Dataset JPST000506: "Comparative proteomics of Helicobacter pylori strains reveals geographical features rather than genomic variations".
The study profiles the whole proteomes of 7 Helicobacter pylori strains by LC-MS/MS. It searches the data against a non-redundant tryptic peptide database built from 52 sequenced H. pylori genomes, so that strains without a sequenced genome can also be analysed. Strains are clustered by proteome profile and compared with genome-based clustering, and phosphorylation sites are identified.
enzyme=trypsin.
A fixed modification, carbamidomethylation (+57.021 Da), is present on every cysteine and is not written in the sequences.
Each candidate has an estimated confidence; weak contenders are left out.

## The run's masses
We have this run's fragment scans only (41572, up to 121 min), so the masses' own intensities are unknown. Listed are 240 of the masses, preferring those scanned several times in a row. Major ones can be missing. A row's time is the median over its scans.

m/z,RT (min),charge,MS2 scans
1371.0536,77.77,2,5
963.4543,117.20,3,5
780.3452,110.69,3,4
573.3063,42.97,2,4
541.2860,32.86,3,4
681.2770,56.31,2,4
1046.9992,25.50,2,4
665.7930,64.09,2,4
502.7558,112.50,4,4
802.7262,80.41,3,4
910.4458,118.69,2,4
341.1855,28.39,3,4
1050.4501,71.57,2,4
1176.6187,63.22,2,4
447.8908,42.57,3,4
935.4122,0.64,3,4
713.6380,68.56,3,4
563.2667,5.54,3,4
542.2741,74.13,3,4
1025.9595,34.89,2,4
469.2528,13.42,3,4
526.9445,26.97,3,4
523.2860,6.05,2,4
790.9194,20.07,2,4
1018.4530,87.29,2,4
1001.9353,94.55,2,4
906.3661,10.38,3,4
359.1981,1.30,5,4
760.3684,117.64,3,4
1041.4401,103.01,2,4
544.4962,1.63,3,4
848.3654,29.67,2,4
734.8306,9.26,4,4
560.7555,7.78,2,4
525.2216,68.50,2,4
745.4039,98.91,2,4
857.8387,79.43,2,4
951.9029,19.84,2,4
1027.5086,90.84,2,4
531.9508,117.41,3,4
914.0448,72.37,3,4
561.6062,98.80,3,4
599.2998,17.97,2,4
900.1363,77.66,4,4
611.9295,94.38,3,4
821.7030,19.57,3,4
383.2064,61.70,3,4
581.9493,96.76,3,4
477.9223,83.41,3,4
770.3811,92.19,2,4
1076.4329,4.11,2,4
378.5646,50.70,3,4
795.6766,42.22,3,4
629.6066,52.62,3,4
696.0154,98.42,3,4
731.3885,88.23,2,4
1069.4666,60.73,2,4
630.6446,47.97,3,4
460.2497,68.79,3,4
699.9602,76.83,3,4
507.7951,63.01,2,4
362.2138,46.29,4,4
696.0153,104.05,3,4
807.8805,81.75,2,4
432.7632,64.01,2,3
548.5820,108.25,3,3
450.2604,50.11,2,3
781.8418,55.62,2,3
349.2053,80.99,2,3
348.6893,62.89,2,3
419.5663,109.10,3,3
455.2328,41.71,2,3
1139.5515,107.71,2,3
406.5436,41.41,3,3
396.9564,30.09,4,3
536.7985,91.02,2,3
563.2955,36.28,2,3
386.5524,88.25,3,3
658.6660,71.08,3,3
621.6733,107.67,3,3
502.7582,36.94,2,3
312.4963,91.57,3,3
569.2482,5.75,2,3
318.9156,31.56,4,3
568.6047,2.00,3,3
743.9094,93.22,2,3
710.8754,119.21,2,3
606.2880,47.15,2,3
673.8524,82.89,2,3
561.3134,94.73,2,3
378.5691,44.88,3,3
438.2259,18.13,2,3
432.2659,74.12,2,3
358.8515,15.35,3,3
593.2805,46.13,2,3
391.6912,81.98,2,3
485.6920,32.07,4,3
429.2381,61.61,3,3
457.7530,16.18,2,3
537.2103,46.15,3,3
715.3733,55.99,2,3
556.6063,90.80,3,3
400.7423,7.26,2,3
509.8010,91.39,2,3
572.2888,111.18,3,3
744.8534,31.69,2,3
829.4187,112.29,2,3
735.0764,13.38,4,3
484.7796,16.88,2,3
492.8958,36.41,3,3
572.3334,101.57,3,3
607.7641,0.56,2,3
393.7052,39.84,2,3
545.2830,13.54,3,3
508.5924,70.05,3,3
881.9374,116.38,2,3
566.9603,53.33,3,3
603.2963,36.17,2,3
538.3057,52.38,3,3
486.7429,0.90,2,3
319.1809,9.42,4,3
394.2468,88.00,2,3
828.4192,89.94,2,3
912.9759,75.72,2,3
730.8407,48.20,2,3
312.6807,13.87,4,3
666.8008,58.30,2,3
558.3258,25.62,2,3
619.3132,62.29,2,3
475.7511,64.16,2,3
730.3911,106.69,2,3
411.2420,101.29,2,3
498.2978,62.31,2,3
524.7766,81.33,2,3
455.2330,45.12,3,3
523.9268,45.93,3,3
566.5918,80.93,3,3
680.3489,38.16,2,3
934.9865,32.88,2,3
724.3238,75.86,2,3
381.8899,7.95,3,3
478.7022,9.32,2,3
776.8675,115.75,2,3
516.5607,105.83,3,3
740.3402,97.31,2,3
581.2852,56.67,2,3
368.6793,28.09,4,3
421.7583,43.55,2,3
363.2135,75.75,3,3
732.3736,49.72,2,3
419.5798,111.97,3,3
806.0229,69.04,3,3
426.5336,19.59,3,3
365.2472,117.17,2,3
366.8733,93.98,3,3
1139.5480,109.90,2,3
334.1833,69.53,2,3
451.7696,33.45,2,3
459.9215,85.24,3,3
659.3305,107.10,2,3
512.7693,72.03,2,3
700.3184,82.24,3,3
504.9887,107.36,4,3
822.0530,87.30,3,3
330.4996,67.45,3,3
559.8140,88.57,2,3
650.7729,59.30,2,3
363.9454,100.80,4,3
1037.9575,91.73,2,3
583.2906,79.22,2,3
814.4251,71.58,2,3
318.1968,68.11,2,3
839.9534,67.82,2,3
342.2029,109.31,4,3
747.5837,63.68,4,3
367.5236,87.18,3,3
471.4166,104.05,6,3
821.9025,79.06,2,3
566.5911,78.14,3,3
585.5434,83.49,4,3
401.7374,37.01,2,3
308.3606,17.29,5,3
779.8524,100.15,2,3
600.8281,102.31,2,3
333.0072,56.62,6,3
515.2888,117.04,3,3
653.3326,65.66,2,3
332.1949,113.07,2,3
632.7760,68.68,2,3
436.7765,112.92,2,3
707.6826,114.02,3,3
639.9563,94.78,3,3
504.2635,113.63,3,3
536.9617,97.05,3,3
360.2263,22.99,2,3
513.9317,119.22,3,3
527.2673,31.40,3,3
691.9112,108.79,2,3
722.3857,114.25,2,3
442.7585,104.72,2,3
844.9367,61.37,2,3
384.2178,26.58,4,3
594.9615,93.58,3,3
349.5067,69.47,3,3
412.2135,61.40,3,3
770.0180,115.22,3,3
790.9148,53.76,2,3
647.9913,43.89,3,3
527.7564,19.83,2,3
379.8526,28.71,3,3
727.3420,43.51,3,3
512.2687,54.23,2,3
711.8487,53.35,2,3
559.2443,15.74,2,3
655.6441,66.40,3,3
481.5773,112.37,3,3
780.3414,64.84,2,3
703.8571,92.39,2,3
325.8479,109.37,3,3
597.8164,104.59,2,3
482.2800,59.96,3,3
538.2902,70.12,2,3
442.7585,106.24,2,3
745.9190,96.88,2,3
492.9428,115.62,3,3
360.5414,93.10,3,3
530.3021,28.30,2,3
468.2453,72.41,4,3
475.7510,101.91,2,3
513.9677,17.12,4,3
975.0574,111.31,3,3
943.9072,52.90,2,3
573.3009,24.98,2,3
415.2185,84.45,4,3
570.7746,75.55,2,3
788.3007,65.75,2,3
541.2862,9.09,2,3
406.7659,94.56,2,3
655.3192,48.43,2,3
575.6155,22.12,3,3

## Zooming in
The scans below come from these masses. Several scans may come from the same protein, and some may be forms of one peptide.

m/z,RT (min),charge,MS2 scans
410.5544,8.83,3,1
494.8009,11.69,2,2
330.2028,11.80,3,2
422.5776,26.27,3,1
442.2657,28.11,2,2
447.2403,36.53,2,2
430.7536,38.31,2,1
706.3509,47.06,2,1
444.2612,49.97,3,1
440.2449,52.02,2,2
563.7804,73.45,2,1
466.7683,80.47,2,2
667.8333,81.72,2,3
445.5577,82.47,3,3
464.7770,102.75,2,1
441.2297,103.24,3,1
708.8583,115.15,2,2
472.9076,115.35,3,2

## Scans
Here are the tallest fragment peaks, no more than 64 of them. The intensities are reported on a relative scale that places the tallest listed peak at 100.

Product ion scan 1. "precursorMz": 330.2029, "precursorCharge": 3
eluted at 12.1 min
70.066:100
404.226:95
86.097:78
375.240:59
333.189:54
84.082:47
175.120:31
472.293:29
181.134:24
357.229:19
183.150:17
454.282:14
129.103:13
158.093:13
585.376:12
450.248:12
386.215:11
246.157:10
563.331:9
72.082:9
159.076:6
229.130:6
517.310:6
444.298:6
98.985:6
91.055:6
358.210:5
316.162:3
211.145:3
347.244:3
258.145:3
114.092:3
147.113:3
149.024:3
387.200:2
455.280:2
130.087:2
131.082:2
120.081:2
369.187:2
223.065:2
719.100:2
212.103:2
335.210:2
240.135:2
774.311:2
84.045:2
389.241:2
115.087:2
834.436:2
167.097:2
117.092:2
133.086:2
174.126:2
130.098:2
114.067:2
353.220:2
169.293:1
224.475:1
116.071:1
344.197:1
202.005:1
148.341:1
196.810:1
Sequences that fit:
* KFVPLASAR - 0.99
Ions assigned: P immonium = 70.066, y4 = 404.226, L/I immonium = 86.097, b3 = 375.240, y3 = 333.189, K-NH3 immonium = 84.082, y1 = 175.120, b4 = 472.293, b3-H2O = 357.229, PL-CO internal = 183.150, b4-H2O = 454.282, y1-NH3 = 158.093, b5 = 585.376, y4-H2O = 386.215, y2 = 246.157, V immonium = 72.082, AS internal = 159.076, y2-NH3 = 229.130, y5 = 517.310, a4 = 444.298, b3-NH3 = 358.210, y3-NH3 = 316.162, PL internal = 211.145, a3 = 347.244, y4-NH3 = 387.200, AS-CO internal = 131.082, F immonium = 120.081, y3 2+ = 167.097, FVP internal = 344.197

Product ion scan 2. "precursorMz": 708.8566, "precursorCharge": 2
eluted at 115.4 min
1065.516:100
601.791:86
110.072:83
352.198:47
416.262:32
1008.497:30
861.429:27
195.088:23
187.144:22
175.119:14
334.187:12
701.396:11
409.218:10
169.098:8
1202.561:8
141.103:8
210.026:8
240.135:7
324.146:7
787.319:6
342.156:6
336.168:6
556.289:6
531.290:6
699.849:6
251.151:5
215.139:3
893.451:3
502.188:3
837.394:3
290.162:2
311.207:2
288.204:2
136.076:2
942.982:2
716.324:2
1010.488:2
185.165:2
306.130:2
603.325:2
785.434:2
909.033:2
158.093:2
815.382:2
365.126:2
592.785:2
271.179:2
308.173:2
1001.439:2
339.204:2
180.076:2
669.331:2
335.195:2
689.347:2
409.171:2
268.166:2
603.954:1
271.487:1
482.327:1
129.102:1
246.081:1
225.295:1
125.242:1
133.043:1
Sequences that fit:
* TLHGFCVADQLR - 0.99
Ions assigned: y9 = 1065.516, y10 2+ = 601.791, H immonium = 110.072, b3 = 352.198, y3 = 416.262, y8 = 1008.497, y7 = 861.429, HG internal = 195.088, a2 = 187.144, y1 = 175.119, b3-H2O = 334.187, y6 = 701.396, b4 = 409.218, y10 = 1202.561, HGF internal = 342.156, b5 = 556.289, y4 = 531.290, precursor-H2O 2+ = 699.849, LH internal = 251.151, b2 = 215.139, HGFC internal = 502.188, y2 = 288.204, b6 = 716.324, y1-NH3 = 158.093, b7 = 815.382, GFC internal = 365.126, y10-H2O 2+ = 592.785, y2-NH3 = 271.179, LHG internal = 308.173, b9 = 1001.439, C(cam) immonium = 133.043

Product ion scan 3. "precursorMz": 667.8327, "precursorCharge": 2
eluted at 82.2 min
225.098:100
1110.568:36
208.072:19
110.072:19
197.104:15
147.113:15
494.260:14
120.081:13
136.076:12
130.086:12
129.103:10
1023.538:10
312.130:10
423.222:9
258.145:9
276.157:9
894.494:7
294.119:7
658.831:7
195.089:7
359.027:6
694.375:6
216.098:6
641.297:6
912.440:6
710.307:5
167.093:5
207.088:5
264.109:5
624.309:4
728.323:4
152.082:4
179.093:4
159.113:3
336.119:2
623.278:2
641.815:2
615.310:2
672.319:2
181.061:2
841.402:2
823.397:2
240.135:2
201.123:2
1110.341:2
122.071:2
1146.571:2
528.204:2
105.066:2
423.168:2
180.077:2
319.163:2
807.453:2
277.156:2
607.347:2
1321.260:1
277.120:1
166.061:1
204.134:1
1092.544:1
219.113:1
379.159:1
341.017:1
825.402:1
Sequences that fit:
* SHSESLSIAFEK - 0.99
Ions assigned: b2 = 225.098, y10 = 1110.568, H immonium = 110.072, a2 = 197.104, y1 = 147.113, y4 = 494.260, F immonium = 120.081, y1-NH3 = 130.086, y1-H2O = 129.103, y9 = 1023.538, b3 = 312.130, y3 = 423.222, y2-H2O = 258.145, y2 = 276.157, y8 = 894.494, b3-H2O = 294.119, precursor-H2O 2+ = 658.831, y6 = 694.375, b6 = 641.297, b9 = 912.440, b7-H2O = 710.307, b2-H2O = 207.088, y11 2+ = 624.309, b7 = 728.323, b6-H2O = 623.278, y11-H2O 2+ = 615.310, b8 = 841.402, b8-H2O = 823.397, SL internal = 201.123, b5 = 528.204, b4-H2O = 423.168, y7 = 807.453, y5 = 607.347, FE internal = 277.120, y10-H2O = 1092.544, AF internal = 219.113

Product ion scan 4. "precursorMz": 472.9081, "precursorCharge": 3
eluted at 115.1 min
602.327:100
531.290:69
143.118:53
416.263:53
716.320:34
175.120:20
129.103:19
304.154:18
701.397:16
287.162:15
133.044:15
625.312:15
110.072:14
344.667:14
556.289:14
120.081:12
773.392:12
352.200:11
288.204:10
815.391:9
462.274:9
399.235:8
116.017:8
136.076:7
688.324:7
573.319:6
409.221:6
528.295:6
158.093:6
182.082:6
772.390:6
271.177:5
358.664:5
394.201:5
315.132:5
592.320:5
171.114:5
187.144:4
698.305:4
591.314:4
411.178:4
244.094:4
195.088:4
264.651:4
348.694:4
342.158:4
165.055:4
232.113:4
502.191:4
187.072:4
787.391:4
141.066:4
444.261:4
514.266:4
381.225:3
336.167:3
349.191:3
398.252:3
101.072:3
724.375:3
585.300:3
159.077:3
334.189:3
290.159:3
The same neutral mass as scan 2, in a different charge state and at about the same time. The peaks in common include scan 2's b5, b6, b7, y1, y2, y3, y4 and y6.
Sequences that fit:
* TLHGFCVADQLR - 0.99
Ions assigned: y5 = 602.327, y4 = 531.290, VA-CO internal = 143.118, y3 = 416.263, b6 = 716.320, y1 = 175.120, y6 = 701.397, C(cam) immonium = 133.044, H immonium = 110.072, b5 = 556.289, F immonium = 120.081, b3 = 352.200, y2 = 288.204, b7 = 815.391, y3-NH3 = 399.235, a6 = 688.324, b4 = 409.221, a5 = 528.295, y1-NH3 = 158.093, y2-NH3 = 271.177, b6 2+ = 358.664, ADQ internal = 315.132, VA internal = 171.114, a2 = 187.144, b6-H2O = 698.305, DQ internal = 244.094, HG internal = 195.088, HGF internal = 342.158, HGFC internal = 502.191, AD internal = 187.072, a7 = 787.391, y4-NH3 = 514.266, a4 = 381.225, y3-H2O = 398.252, Q immonium = 101.072, y5-NH3 = 585.300, AD-CO internal = 159.077, b3-H2O = 334.189

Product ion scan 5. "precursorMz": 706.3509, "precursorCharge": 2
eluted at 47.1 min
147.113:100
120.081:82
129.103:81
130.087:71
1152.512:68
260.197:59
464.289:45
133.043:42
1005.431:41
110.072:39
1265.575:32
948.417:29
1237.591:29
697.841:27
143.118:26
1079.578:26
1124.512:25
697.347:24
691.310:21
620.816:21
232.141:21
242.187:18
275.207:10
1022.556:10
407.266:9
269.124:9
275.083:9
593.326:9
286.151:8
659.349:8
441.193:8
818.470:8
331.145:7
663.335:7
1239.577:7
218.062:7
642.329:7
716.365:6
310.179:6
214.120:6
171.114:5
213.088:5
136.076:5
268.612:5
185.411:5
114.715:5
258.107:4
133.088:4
Sequences that fit:
* ERQNYQEGFLK - 0.99
Ions assigned: y1 = 147.113, F immonium = 120.081, y1-H2O = 129.103, y1-NH3 = 130.087, b9 = 1152.512, y2 = 260.197, y4 = 464.289, b8 = 1005.431, b10 = 1265.575, b7 = 948.417, a10 = 1237.591, precursor-NH3 2+ = 697.841, a9 = 1124.512, precursor-H2O 2+ = 697.347, b5 = 691.310, y2-H2O = 242.187, y3 = 407.266, b2-NH3 = 269.124, y5 = 593.326, b2 = 286.151, Y immonium = 136.076, QE internal = 258.107

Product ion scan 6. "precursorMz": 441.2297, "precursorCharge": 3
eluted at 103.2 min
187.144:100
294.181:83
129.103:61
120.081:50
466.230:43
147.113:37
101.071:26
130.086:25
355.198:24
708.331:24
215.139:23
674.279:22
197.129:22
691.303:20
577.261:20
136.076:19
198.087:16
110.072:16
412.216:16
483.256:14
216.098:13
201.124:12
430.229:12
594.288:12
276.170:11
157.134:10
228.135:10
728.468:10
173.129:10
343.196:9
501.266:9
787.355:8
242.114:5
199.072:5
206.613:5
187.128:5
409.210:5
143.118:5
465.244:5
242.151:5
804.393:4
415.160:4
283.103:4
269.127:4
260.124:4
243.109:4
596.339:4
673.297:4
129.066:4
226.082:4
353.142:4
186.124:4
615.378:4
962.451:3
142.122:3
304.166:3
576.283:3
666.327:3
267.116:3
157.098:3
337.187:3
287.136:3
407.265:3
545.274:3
Sequences that fit:
* TLQSALNQGDFK - 0.99
Ions assigned: a2 = 187.144, y2 = 294.181, y1-H2O = 129.103, F immonium = 120.081, y4 = 466.230, y1 = 147.113, Q immonium = 101.071, y1-NH3 = 130.086, y6 = 708.331, b2 = 215.139, b2-H2O = 197.129, y6-NH3 = 691.303, y5-NH3 = 577.261, QS-H2O internal = 198.087, b4-H2O = 412.216, b5-H2O = 483.256, QS internal = 216.098, b4 = 430.229, y5 = 594.288, y2-H2O = 276.170, LN internal = 228.135, b3 = 343.196, b5 = 501.266, y3 = 409.210, LQ internal = 242.151, y7-NH3 = 804.393, NQGD internal = 415.160, QSA-H2O internal = 269.127, NQ internal = 243.109, b6-H2O = 596.339, y9-NH3 = 962.451, QSA internal = 287.136, y10-H2O 2+ = 545.274

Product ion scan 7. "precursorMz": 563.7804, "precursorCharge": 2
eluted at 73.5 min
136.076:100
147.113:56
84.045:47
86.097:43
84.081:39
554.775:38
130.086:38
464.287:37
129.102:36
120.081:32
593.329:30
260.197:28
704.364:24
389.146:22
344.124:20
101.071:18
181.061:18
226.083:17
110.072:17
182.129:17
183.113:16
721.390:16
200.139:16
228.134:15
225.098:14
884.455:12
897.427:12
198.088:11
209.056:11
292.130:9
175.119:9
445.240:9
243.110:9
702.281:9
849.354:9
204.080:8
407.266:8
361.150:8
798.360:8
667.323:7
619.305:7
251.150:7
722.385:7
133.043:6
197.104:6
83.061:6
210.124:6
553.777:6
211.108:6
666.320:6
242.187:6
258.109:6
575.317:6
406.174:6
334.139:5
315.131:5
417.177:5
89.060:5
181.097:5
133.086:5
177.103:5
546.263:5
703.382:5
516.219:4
Relative to scan 5, the neutral mass is about 285.14 Da lighter. Shared peaks include scan 5's y1, y2, y3, y4 and y5. Moved by the same mass: scan 5's b5 to 406.174 (b3 here).
Sequences that fit:
* QNYQEGFLK - 0.99
Ions assigned: Y immonium = 136.076, y1 = 147.113, E-H2O immonium = 84.045, L/I immonium = 86.097, K-NH3 immonium = 84.081, precursor-H2O 2+ = 554.775, y1-NH3 = 130.086, y4 = 464.287, y1-H2O = 129.102, F immonium = 120.081, y5 = 593.329, y2 = 260.197, y6-NH3 = 704.364, b3-NH3 = 389.146, a1 = 101.071, b2-NH3 = 226.083, y6 = 721.390, b2-H2O = 225.098, y7 = 884.455, YQ internal = 292.130, b2 = 243.110, b6-H2O = 702.281, b7-H2O = 849.354, y3 = 407.266, y2-H2O = 242.187, QE internal = 258.109, y5-H2O = 575.317, b3 = 406.174, EGF internal = 334.139, QEG internal = 315.131, y6-H2O = 703.382, b4-H2O = 516.219

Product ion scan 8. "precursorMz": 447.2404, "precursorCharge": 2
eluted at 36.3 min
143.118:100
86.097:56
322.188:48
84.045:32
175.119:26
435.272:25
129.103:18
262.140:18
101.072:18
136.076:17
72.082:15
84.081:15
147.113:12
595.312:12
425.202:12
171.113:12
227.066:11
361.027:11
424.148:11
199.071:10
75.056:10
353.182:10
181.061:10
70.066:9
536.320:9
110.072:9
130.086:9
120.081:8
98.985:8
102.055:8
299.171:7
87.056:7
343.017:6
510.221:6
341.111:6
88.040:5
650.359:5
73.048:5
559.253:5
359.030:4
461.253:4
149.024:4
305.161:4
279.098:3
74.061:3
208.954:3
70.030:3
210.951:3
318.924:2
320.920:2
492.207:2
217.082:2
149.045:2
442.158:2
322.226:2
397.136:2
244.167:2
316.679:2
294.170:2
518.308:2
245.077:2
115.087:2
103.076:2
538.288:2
Sequences that fit:
* GIQGLYDK - 0.99
Ions assigned: a2 = 143.118, L/I immonium = 86.097, Q-NH3 immonium = 84.045, y1-H2O = 129.103, y2 = 262.140, Q immonium = 101.072, Y immonium = 136.076, K-NH3 immonium = 84.081, y1 = 147.113, y5 = 595.312, y3 = 425.202, b2 = 171.113, y6-H2O 2+ = 353.182, y1-NH3 = 130.086, b3 = 299.171, D immonium = 88.040, y4 = 538.288

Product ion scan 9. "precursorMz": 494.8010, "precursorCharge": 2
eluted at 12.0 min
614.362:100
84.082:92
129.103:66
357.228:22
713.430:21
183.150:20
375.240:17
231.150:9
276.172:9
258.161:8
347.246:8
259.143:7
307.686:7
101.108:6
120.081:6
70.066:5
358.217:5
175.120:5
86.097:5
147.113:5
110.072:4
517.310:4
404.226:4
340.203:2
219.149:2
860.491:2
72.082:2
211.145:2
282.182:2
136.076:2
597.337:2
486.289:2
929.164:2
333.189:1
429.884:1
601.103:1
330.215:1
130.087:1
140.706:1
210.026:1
The same neutral mass as scan 1, at another charge and at about the same time. Shared peaks include scan 1's b3, y1, y3, y4 and y5.
Sequences that fit:
* KFVPLASAR - 0.99
Ions assigned: y6 = 614.362, K-NH3 immonium = 84.082, b3-H2O = 357.228, y7 = 713.430, PL-CO internal = 183.150, b3 = 375.240, b2 = 276.172, b2-H2O = 258.161, a3 = 347.246, b2-NH3 = 259.143, y6 2+ = 307.686, a1 = 101.108, F immonium = 120.081, P immonium = 70.066, b3-NH3 = 358.217, y1 = 175.120, L/I immonium = 86.097, y5 = 517.310, y4 = 404.226, V immonium = 72.082, PL internal = 211.145, PLA internal = 282.182, y6-NH3 = 597.337, precursor-NH3 2+ = 486.289, y3 = 333.189

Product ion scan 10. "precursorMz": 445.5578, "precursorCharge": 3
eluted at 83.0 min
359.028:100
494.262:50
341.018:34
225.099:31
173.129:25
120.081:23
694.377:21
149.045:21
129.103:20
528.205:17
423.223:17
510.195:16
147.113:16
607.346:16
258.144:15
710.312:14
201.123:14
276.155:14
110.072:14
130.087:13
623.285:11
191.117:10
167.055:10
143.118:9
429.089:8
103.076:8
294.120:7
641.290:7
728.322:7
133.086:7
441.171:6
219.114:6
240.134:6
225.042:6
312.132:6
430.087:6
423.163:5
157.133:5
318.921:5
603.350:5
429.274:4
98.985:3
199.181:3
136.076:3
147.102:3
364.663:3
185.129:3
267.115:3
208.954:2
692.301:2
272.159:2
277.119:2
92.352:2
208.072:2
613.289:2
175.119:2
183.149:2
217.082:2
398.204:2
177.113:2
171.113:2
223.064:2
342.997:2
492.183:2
The same neutral mass as scan 3, in a different charge state. Shared peaks include that scan's b6, b7, y1, y2, y3, y4, y5 and y6.
Sequences that fit:
* SHSESLSIAFEK - 0.99
Ions assigned: y4 = 494.262, b2 = 225.099, SL-CO internal = 173.129, F immonium = 120.081, y6 = 694.377, y1-H2O = 129.103, b5 = 528.205, y3 = 423.223, b5-H2O = 510.195, y1 = 147.113, y5 = 607.346, y2-H2O = 258.144, b7-H2O = 710.312, SL internal = 201.123, y2 = 276.155, H immonium = 110.072, y1-NH3 = 130.087, b6-H2O = 623.285, AF-CO internal = 191.117, b3-H2O = 294.120, b6 = 641.290, b7 = 728.322, b4 = 441.171, AF internal = 219.114, b3 = 312.132, b4-H2O = 423.163, IA-CO internal = 157.133, b7 2+ = 364.663, IA internal = 185.129, SIA internal = 272.159, FE internal = 277.119, SE internal = 217.082

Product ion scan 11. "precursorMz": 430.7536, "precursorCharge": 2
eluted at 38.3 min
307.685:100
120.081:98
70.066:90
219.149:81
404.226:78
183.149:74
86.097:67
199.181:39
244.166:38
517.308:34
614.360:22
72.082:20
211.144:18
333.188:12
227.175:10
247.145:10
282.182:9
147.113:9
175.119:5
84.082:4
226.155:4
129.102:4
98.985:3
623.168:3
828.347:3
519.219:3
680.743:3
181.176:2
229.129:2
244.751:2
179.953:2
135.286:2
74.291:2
Compared with scan 1, this peptide measures about 128.09 Da lighter. The peaks in common include that scan's y1, y3, y4 and y5. Shifted by that mass: scan 1's b3 to 247.145 (b2 here).
Sequences that fit:
* FVPLASAR - 0.99
Ions assigned: y6 2+ = 307.685, F immonium = 120.081, P immonium = 70.066, a2 = 219.149, y4 = 404.226, PL-CO internal = 183.149, L/I immonium = 86.097, y5 = 517.308, y6 = 614.360, V immonium = 72.082, PL internal = 211.144, y3 = 333.188, b2 = 247.145, PLA internal = 282.182, y1 = 175.119, y2-NH3 = 229.129

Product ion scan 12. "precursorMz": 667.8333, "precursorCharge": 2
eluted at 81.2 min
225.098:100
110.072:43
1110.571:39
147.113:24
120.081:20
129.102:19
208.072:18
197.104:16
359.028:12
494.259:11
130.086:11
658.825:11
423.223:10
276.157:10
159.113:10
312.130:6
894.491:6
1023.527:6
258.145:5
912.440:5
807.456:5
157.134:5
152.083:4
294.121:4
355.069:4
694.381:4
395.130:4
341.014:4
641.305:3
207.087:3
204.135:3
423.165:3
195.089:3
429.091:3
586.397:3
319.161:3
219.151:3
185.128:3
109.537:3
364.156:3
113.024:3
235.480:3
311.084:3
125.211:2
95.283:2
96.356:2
Same neutral mass as scan 10, at another charge, but 2 min earlier. Recurring here: that scan's b2, b3, y1, y2, y3, y4 and y6.
Sequences that fit:
* SHSESLSIAFEK - 0.99
Ions assigned: b2 = 225.098, H immonium = 110.072, y10 = 1110.571, y1 = 147.113, F immonium = 120.081, y1-H2O = 129.102, a2 = 197.104, y4 = 494.259, y1-NH3 = 130.086, precursor-H2O 2+ = 658.825, y3 = 423.223, y2 = 276.157, b3 = 312.130, y8 = 894.491, y9 = 1023.527, y2-H2O = 258.145, b9 = 912.440, y7 = 807.456, IA-CO internal = 157.134, b3-H2O = 294.121, y6 = 694.381, b2-H2O = 207.087, b4-H2O = 423.165, IA internal = 185.128

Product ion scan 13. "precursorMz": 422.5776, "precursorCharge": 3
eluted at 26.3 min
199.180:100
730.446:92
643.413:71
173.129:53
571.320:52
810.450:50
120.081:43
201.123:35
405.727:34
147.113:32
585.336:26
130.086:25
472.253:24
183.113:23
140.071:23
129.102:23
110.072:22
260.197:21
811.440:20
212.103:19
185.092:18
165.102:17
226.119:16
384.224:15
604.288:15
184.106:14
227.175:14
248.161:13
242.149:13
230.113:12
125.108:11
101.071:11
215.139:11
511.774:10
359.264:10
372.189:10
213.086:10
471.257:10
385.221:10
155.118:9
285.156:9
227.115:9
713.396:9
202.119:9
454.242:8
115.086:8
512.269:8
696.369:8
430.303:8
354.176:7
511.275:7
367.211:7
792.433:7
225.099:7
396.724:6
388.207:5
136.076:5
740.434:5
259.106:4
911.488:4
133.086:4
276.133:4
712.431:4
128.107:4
Sequences that fit:
* LIQTPQLSHTK - 0.99
Ions assigned: a2 = 199.180, y7 = 810.450, y7 2+ = 405.727, y1 = 147.113, y5 = 585.336, y1-NH3 = 130.086, y4 = 472.253, y1-H2O = 129.102, H immonium = 110.072, y3-H2O 2+ = 184.106, b2 = 227.175, y2 = 248.161, Q immonium = 101.071, y9-NH3 2+ = 511.774, y3 = 385.221, y6 = 713.396, y4-H2O = 454.242, y6-NH3 = 696.369, y9-H2O 2+ = 511.275, y3-H2O = 367.211, y7-H2O = 792.433, y7-H2O 2+ = 396.724, y8 = 911.488

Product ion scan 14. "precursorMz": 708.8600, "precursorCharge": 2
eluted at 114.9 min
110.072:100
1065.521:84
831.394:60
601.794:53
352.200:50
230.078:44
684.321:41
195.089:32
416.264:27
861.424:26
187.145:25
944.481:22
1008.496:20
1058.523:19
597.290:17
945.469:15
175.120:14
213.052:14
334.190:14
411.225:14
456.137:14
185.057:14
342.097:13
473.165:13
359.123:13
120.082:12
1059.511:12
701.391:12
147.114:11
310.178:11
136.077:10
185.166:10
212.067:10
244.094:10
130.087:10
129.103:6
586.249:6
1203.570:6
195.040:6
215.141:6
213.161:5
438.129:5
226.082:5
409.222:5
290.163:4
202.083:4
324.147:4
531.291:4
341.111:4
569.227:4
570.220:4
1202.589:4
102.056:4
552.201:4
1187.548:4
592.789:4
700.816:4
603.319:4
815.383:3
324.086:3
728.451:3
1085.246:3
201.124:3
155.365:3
Same neutral mass as scan 4, at another charge and at about the same time. Shared peaks include scan 4's b3, b4, b7, y1, y3, y4 and y6.
Sequences that fit:
* TLHGFCVADQLR - 0.99
Ions assigned: H immonium = 110.072, y9 = 1065.521, y10 2+ = 601.794, b3 = 352.200, HG internal = 195.089, y3 = 416.264, y7 = 861.424, a2 = 187.145, y8 = 1008.496, y1 = 175.120, b3-H2O = 334.190, F immonium = 120.082, y6 = 701.391, DQ internal = 244.094, b2 = 215.141, b4 = 409.222, y4 = 531.291, y10 = 1202.589, y10-H2O 2+ = 592.789, b7 = 815.383

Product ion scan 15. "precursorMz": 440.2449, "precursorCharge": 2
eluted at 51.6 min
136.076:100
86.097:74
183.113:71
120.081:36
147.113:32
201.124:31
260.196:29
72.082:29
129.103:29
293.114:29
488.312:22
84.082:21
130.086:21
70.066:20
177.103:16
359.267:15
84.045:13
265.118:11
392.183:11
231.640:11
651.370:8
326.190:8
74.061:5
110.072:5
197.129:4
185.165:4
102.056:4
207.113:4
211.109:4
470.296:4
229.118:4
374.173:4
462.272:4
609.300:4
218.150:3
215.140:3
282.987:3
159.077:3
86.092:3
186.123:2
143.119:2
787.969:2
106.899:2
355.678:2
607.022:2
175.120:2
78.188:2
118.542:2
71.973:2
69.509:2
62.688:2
Sequences that fit:
* EVYEVLK - 0.99
Ions assigned: Y immonium = 136.076, L/I immonium = 86.097, y1 = 147.113, a2 = 201.124, y2 = 260.196, V immonium = 72.082, y1-H2O = 129.103, YE internal = 293.114, y4 = 488.312, K-NH3 immonium = 84.082, y1-NH3 = 130.086, y3 = 359.267, E-H2O immonium = 84.045, YE-CO internal = 265.118, b3 = 392.183, y5 = 651.370, y5 2+ = 326.190, a1 = 102.056, b2-H2O = 211.109, y4-H2O = 470.296, b2 = 229.118, b3-H2O = 374.173

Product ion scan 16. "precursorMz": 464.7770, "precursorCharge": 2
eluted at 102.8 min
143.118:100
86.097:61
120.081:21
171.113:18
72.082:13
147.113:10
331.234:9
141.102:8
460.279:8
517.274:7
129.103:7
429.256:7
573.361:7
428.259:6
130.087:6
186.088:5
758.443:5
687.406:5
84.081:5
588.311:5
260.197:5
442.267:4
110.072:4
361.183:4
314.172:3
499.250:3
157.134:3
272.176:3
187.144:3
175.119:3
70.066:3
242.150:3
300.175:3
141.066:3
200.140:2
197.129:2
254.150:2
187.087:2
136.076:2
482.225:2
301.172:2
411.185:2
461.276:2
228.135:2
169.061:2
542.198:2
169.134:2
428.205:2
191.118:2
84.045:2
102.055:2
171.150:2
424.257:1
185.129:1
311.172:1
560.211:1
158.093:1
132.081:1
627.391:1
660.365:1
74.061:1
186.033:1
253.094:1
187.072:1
Sequences that fit:
* GLANIEALK - 0.50
* GLANIEAIK - 0.50
I/L variants: identical fragment masses.
Ions assigned for the leading candidate: a2 = 143.118, L/I immonium = 86.097, b2 = 171.113, y1 = 147.113, y3 = 331.234, y4 = 460.279, y1-H2O = 129.103, y5 = 573.361, y1-NH3 = 130.087, AN internal = 186.088, y7 = 758.443, y6 = 687.406, K-NH3 immonium = 84.081, y2 = 260.197, y4-H2O = 442.267, IEA internal = 314.172, LA-CO internal = 157.134, b3 = 242.150, NI-CO internal = 200.140, NI internal = 228.135, E-H2O immonium = 84.045, E immonium = 102.055, LA internal = 185.129, AN-CO internal = 158.093

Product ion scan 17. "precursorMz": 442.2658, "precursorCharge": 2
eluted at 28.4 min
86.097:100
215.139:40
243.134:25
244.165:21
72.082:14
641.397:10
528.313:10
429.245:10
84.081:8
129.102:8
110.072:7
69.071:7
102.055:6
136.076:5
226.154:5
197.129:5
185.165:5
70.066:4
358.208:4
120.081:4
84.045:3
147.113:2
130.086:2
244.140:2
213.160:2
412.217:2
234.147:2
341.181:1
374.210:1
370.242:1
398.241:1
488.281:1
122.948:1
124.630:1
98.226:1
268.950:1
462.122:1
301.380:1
Sequences that fit:
* IELVANPK - 0.99
Ions assigned: L/I immonium = 86.097, a2 = 215.139, b2 = 243.134, y2 = 244.165, V immonium = 72.082, y6 = 641.397, y5 = 528.313, y4 = 429.245, K-NH3 immonium = 84.081, y1-H2O = 129.102, E immonium = 102.055, y2-H2O = 226.154, LV-CO internal = 185.165, P immonium = 70.066, y3 = 358.208, E-H2O immonium = 84.045, y1 = 147.113, y1-NH3 = 130.086, LV internal = 213.160, y4-NH3 = 412.217, y3-NH3 = 341.181, LVAN internal = 398.241

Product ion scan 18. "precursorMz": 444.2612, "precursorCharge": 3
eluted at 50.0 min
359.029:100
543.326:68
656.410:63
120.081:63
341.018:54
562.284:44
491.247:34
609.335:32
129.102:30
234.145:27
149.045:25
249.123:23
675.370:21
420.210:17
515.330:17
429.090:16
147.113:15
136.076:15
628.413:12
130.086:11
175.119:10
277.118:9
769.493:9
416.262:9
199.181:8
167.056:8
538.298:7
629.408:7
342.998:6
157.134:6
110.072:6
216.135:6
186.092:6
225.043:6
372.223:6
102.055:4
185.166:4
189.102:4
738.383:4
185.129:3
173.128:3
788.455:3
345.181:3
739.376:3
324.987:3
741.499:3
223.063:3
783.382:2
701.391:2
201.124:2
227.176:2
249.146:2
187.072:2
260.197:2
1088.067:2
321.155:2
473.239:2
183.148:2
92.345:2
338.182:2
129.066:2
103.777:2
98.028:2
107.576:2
Sequences that fit:
* RTSVVLLAAGESK - 0.99
Ions assigned: b5 = 543.326, b6 = 656.410, y6 = 562.284, y5 = 491.247, y1-H2O = 129.102, y2 = 234.145, y7 = 675.370, y4 = 420.210, a5 = 515.330, y1 = 147.113, a6 = 628.413, y1-NH3 = 130.086, b7 = 769.493, y2-H2O = 216.135, E immonium = 102.055, y8 = 788.455, a7 = 741.499, y5-H2O = 473.239

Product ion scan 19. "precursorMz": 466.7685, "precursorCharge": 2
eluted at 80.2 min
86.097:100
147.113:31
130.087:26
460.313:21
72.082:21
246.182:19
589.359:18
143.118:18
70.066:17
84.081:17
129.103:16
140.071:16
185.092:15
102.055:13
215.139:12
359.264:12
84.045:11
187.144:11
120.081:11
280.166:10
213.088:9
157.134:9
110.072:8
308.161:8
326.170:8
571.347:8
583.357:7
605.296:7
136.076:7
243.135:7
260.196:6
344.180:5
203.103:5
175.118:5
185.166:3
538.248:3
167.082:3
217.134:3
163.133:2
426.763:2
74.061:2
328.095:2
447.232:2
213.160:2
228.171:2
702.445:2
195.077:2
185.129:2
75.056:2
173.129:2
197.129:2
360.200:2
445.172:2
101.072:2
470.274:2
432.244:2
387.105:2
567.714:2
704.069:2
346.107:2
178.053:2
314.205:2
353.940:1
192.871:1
Sequences that fit:
* ETLETLVK - 0.99
Ions assigned: L/I immonium = 86.097, y1 = 147.113, y1-NH3 = 130.087, y4 = 460.313, V immonium = 72.082, y2 = 246.182, y5 = 589.359, K-NH3 immonium = 84.081, y1-H2O = 129.103, a1 = 102.055, TL internal = 215.139, y3 = 359.264, E-H2O immonium = 84.045, TL-CO internal = 187.144, b2-H2O = 213.088, b3-H2O = 326.170, y5-H2O = 571.347, LE internal = 243.135, b3 = 344.180, a2 = 203.103, LV-CO internal = 185.166, T immonium = 74.061, LV internal = 213.160, y2-H2O = 228.171, y6 = 702.445, TL-H2O internal = 197.129, TLV internal = 314.205

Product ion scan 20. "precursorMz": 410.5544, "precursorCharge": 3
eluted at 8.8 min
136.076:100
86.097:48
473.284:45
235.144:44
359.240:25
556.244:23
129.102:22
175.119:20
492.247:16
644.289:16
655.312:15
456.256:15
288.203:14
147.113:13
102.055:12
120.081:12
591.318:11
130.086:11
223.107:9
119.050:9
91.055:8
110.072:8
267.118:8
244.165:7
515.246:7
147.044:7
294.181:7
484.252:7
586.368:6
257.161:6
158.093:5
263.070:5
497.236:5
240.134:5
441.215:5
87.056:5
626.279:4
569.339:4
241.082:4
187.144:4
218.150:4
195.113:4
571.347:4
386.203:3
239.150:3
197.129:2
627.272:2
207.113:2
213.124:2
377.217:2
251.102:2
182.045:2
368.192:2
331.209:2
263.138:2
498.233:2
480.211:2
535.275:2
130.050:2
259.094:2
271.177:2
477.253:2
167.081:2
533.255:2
Sequences that fit:
* KQEEELNALR - 0.99
Ions assigned: L/I immonium = 86.097, y4 = 473.284, y3 = 359.240, y1 = 175.119, b5 = 644.289, y4-NH3 = 456.256, y2 = 288.203, E immonium = 102.055, b2-H2O 2+ = 120.081, b4 = 515.246, y5 = 586.368, b2 = 257.161, y1-NH3 = 158.093, b4-H2O = 497.236, b2-NH3 = 240.134, N immonium = 87.056, b5-H2O = 626.279, y5-NH3 = 569.339, b3 = 386.203, b2-H2O = 239.150, b3-H2O = 368.192, y2-NH3 = 271.177

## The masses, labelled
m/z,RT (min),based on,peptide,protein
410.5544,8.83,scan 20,KQEEELNALR,DUF904 domain-containing protein (A0A3N5C890)
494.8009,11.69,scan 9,KFVPLASAR,asd
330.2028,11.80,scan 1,KFVPLASAR,asd
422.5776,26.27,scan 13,LIQTPQLSHTK,ispDF
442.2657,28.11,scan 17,IELVANPK,Uncharacterized protein (A0AAC8SAH8)
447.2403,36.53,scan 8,GIQGLYDK,DUF904 domain-containing protein (A0A3N5C890)
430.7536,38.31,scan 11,FVPLASAR,asd
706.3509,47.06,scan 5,ERQNYQEGFLK,Uncharacterized protein (A0AAC8SAH8)
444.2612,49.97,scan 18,RTSVVLLAAGESK,a variant or close relative of ispDF
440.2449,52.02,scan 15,EVYEVLK,asd
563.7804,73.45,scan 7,QNYQEGFLK,Uncharacterized protein (A0AAC8SAH8)
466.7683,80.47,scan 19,ETLETLVK,ispDF
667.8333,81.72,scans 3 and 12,SHSESLSIAFEK,asd
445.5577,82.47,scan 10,SHSESLSIAFEK,asd
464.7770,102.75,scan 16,GLANIEALK (I or L uncertain),ispDF
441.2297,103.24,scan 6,TLQSALNQGDFK,ispDF
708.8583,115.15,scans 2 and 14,TLHGFCVADQLR,asd
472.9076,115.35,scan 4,TLHGFCVADQLR,asd

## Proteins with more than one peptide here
- Scans 1, 2, 3, 4, 9, 10, 11, 12, 14 and 15: 5 peptides of Aspartate-semialdehyde dehydrogenase (asd, Q9ZK28). These scans cover residues 32-40, 252-263, 269-275 and 317-328 of its 346 residues.
- Scans 5, 7 and 17: 3 peptides of Uncharacterized protein (C2842_00795, A0AAC8SAH8). These scans cover residues 70-80 and 98-105 of its 194 residues.
- Scans 6, 13, 16, 18 and 19: 5 peptides of Bifunctional enzyme IspD/IspF (ispDF, A0A7K1NYU4) or of its close relatives.
- Scans 8 and 20: 2 peptides of DUF904 domain-containing protein (DD776_02260, A0A3N5C890). These scans cover residues 24-33 and 63-70 of its 78 residues.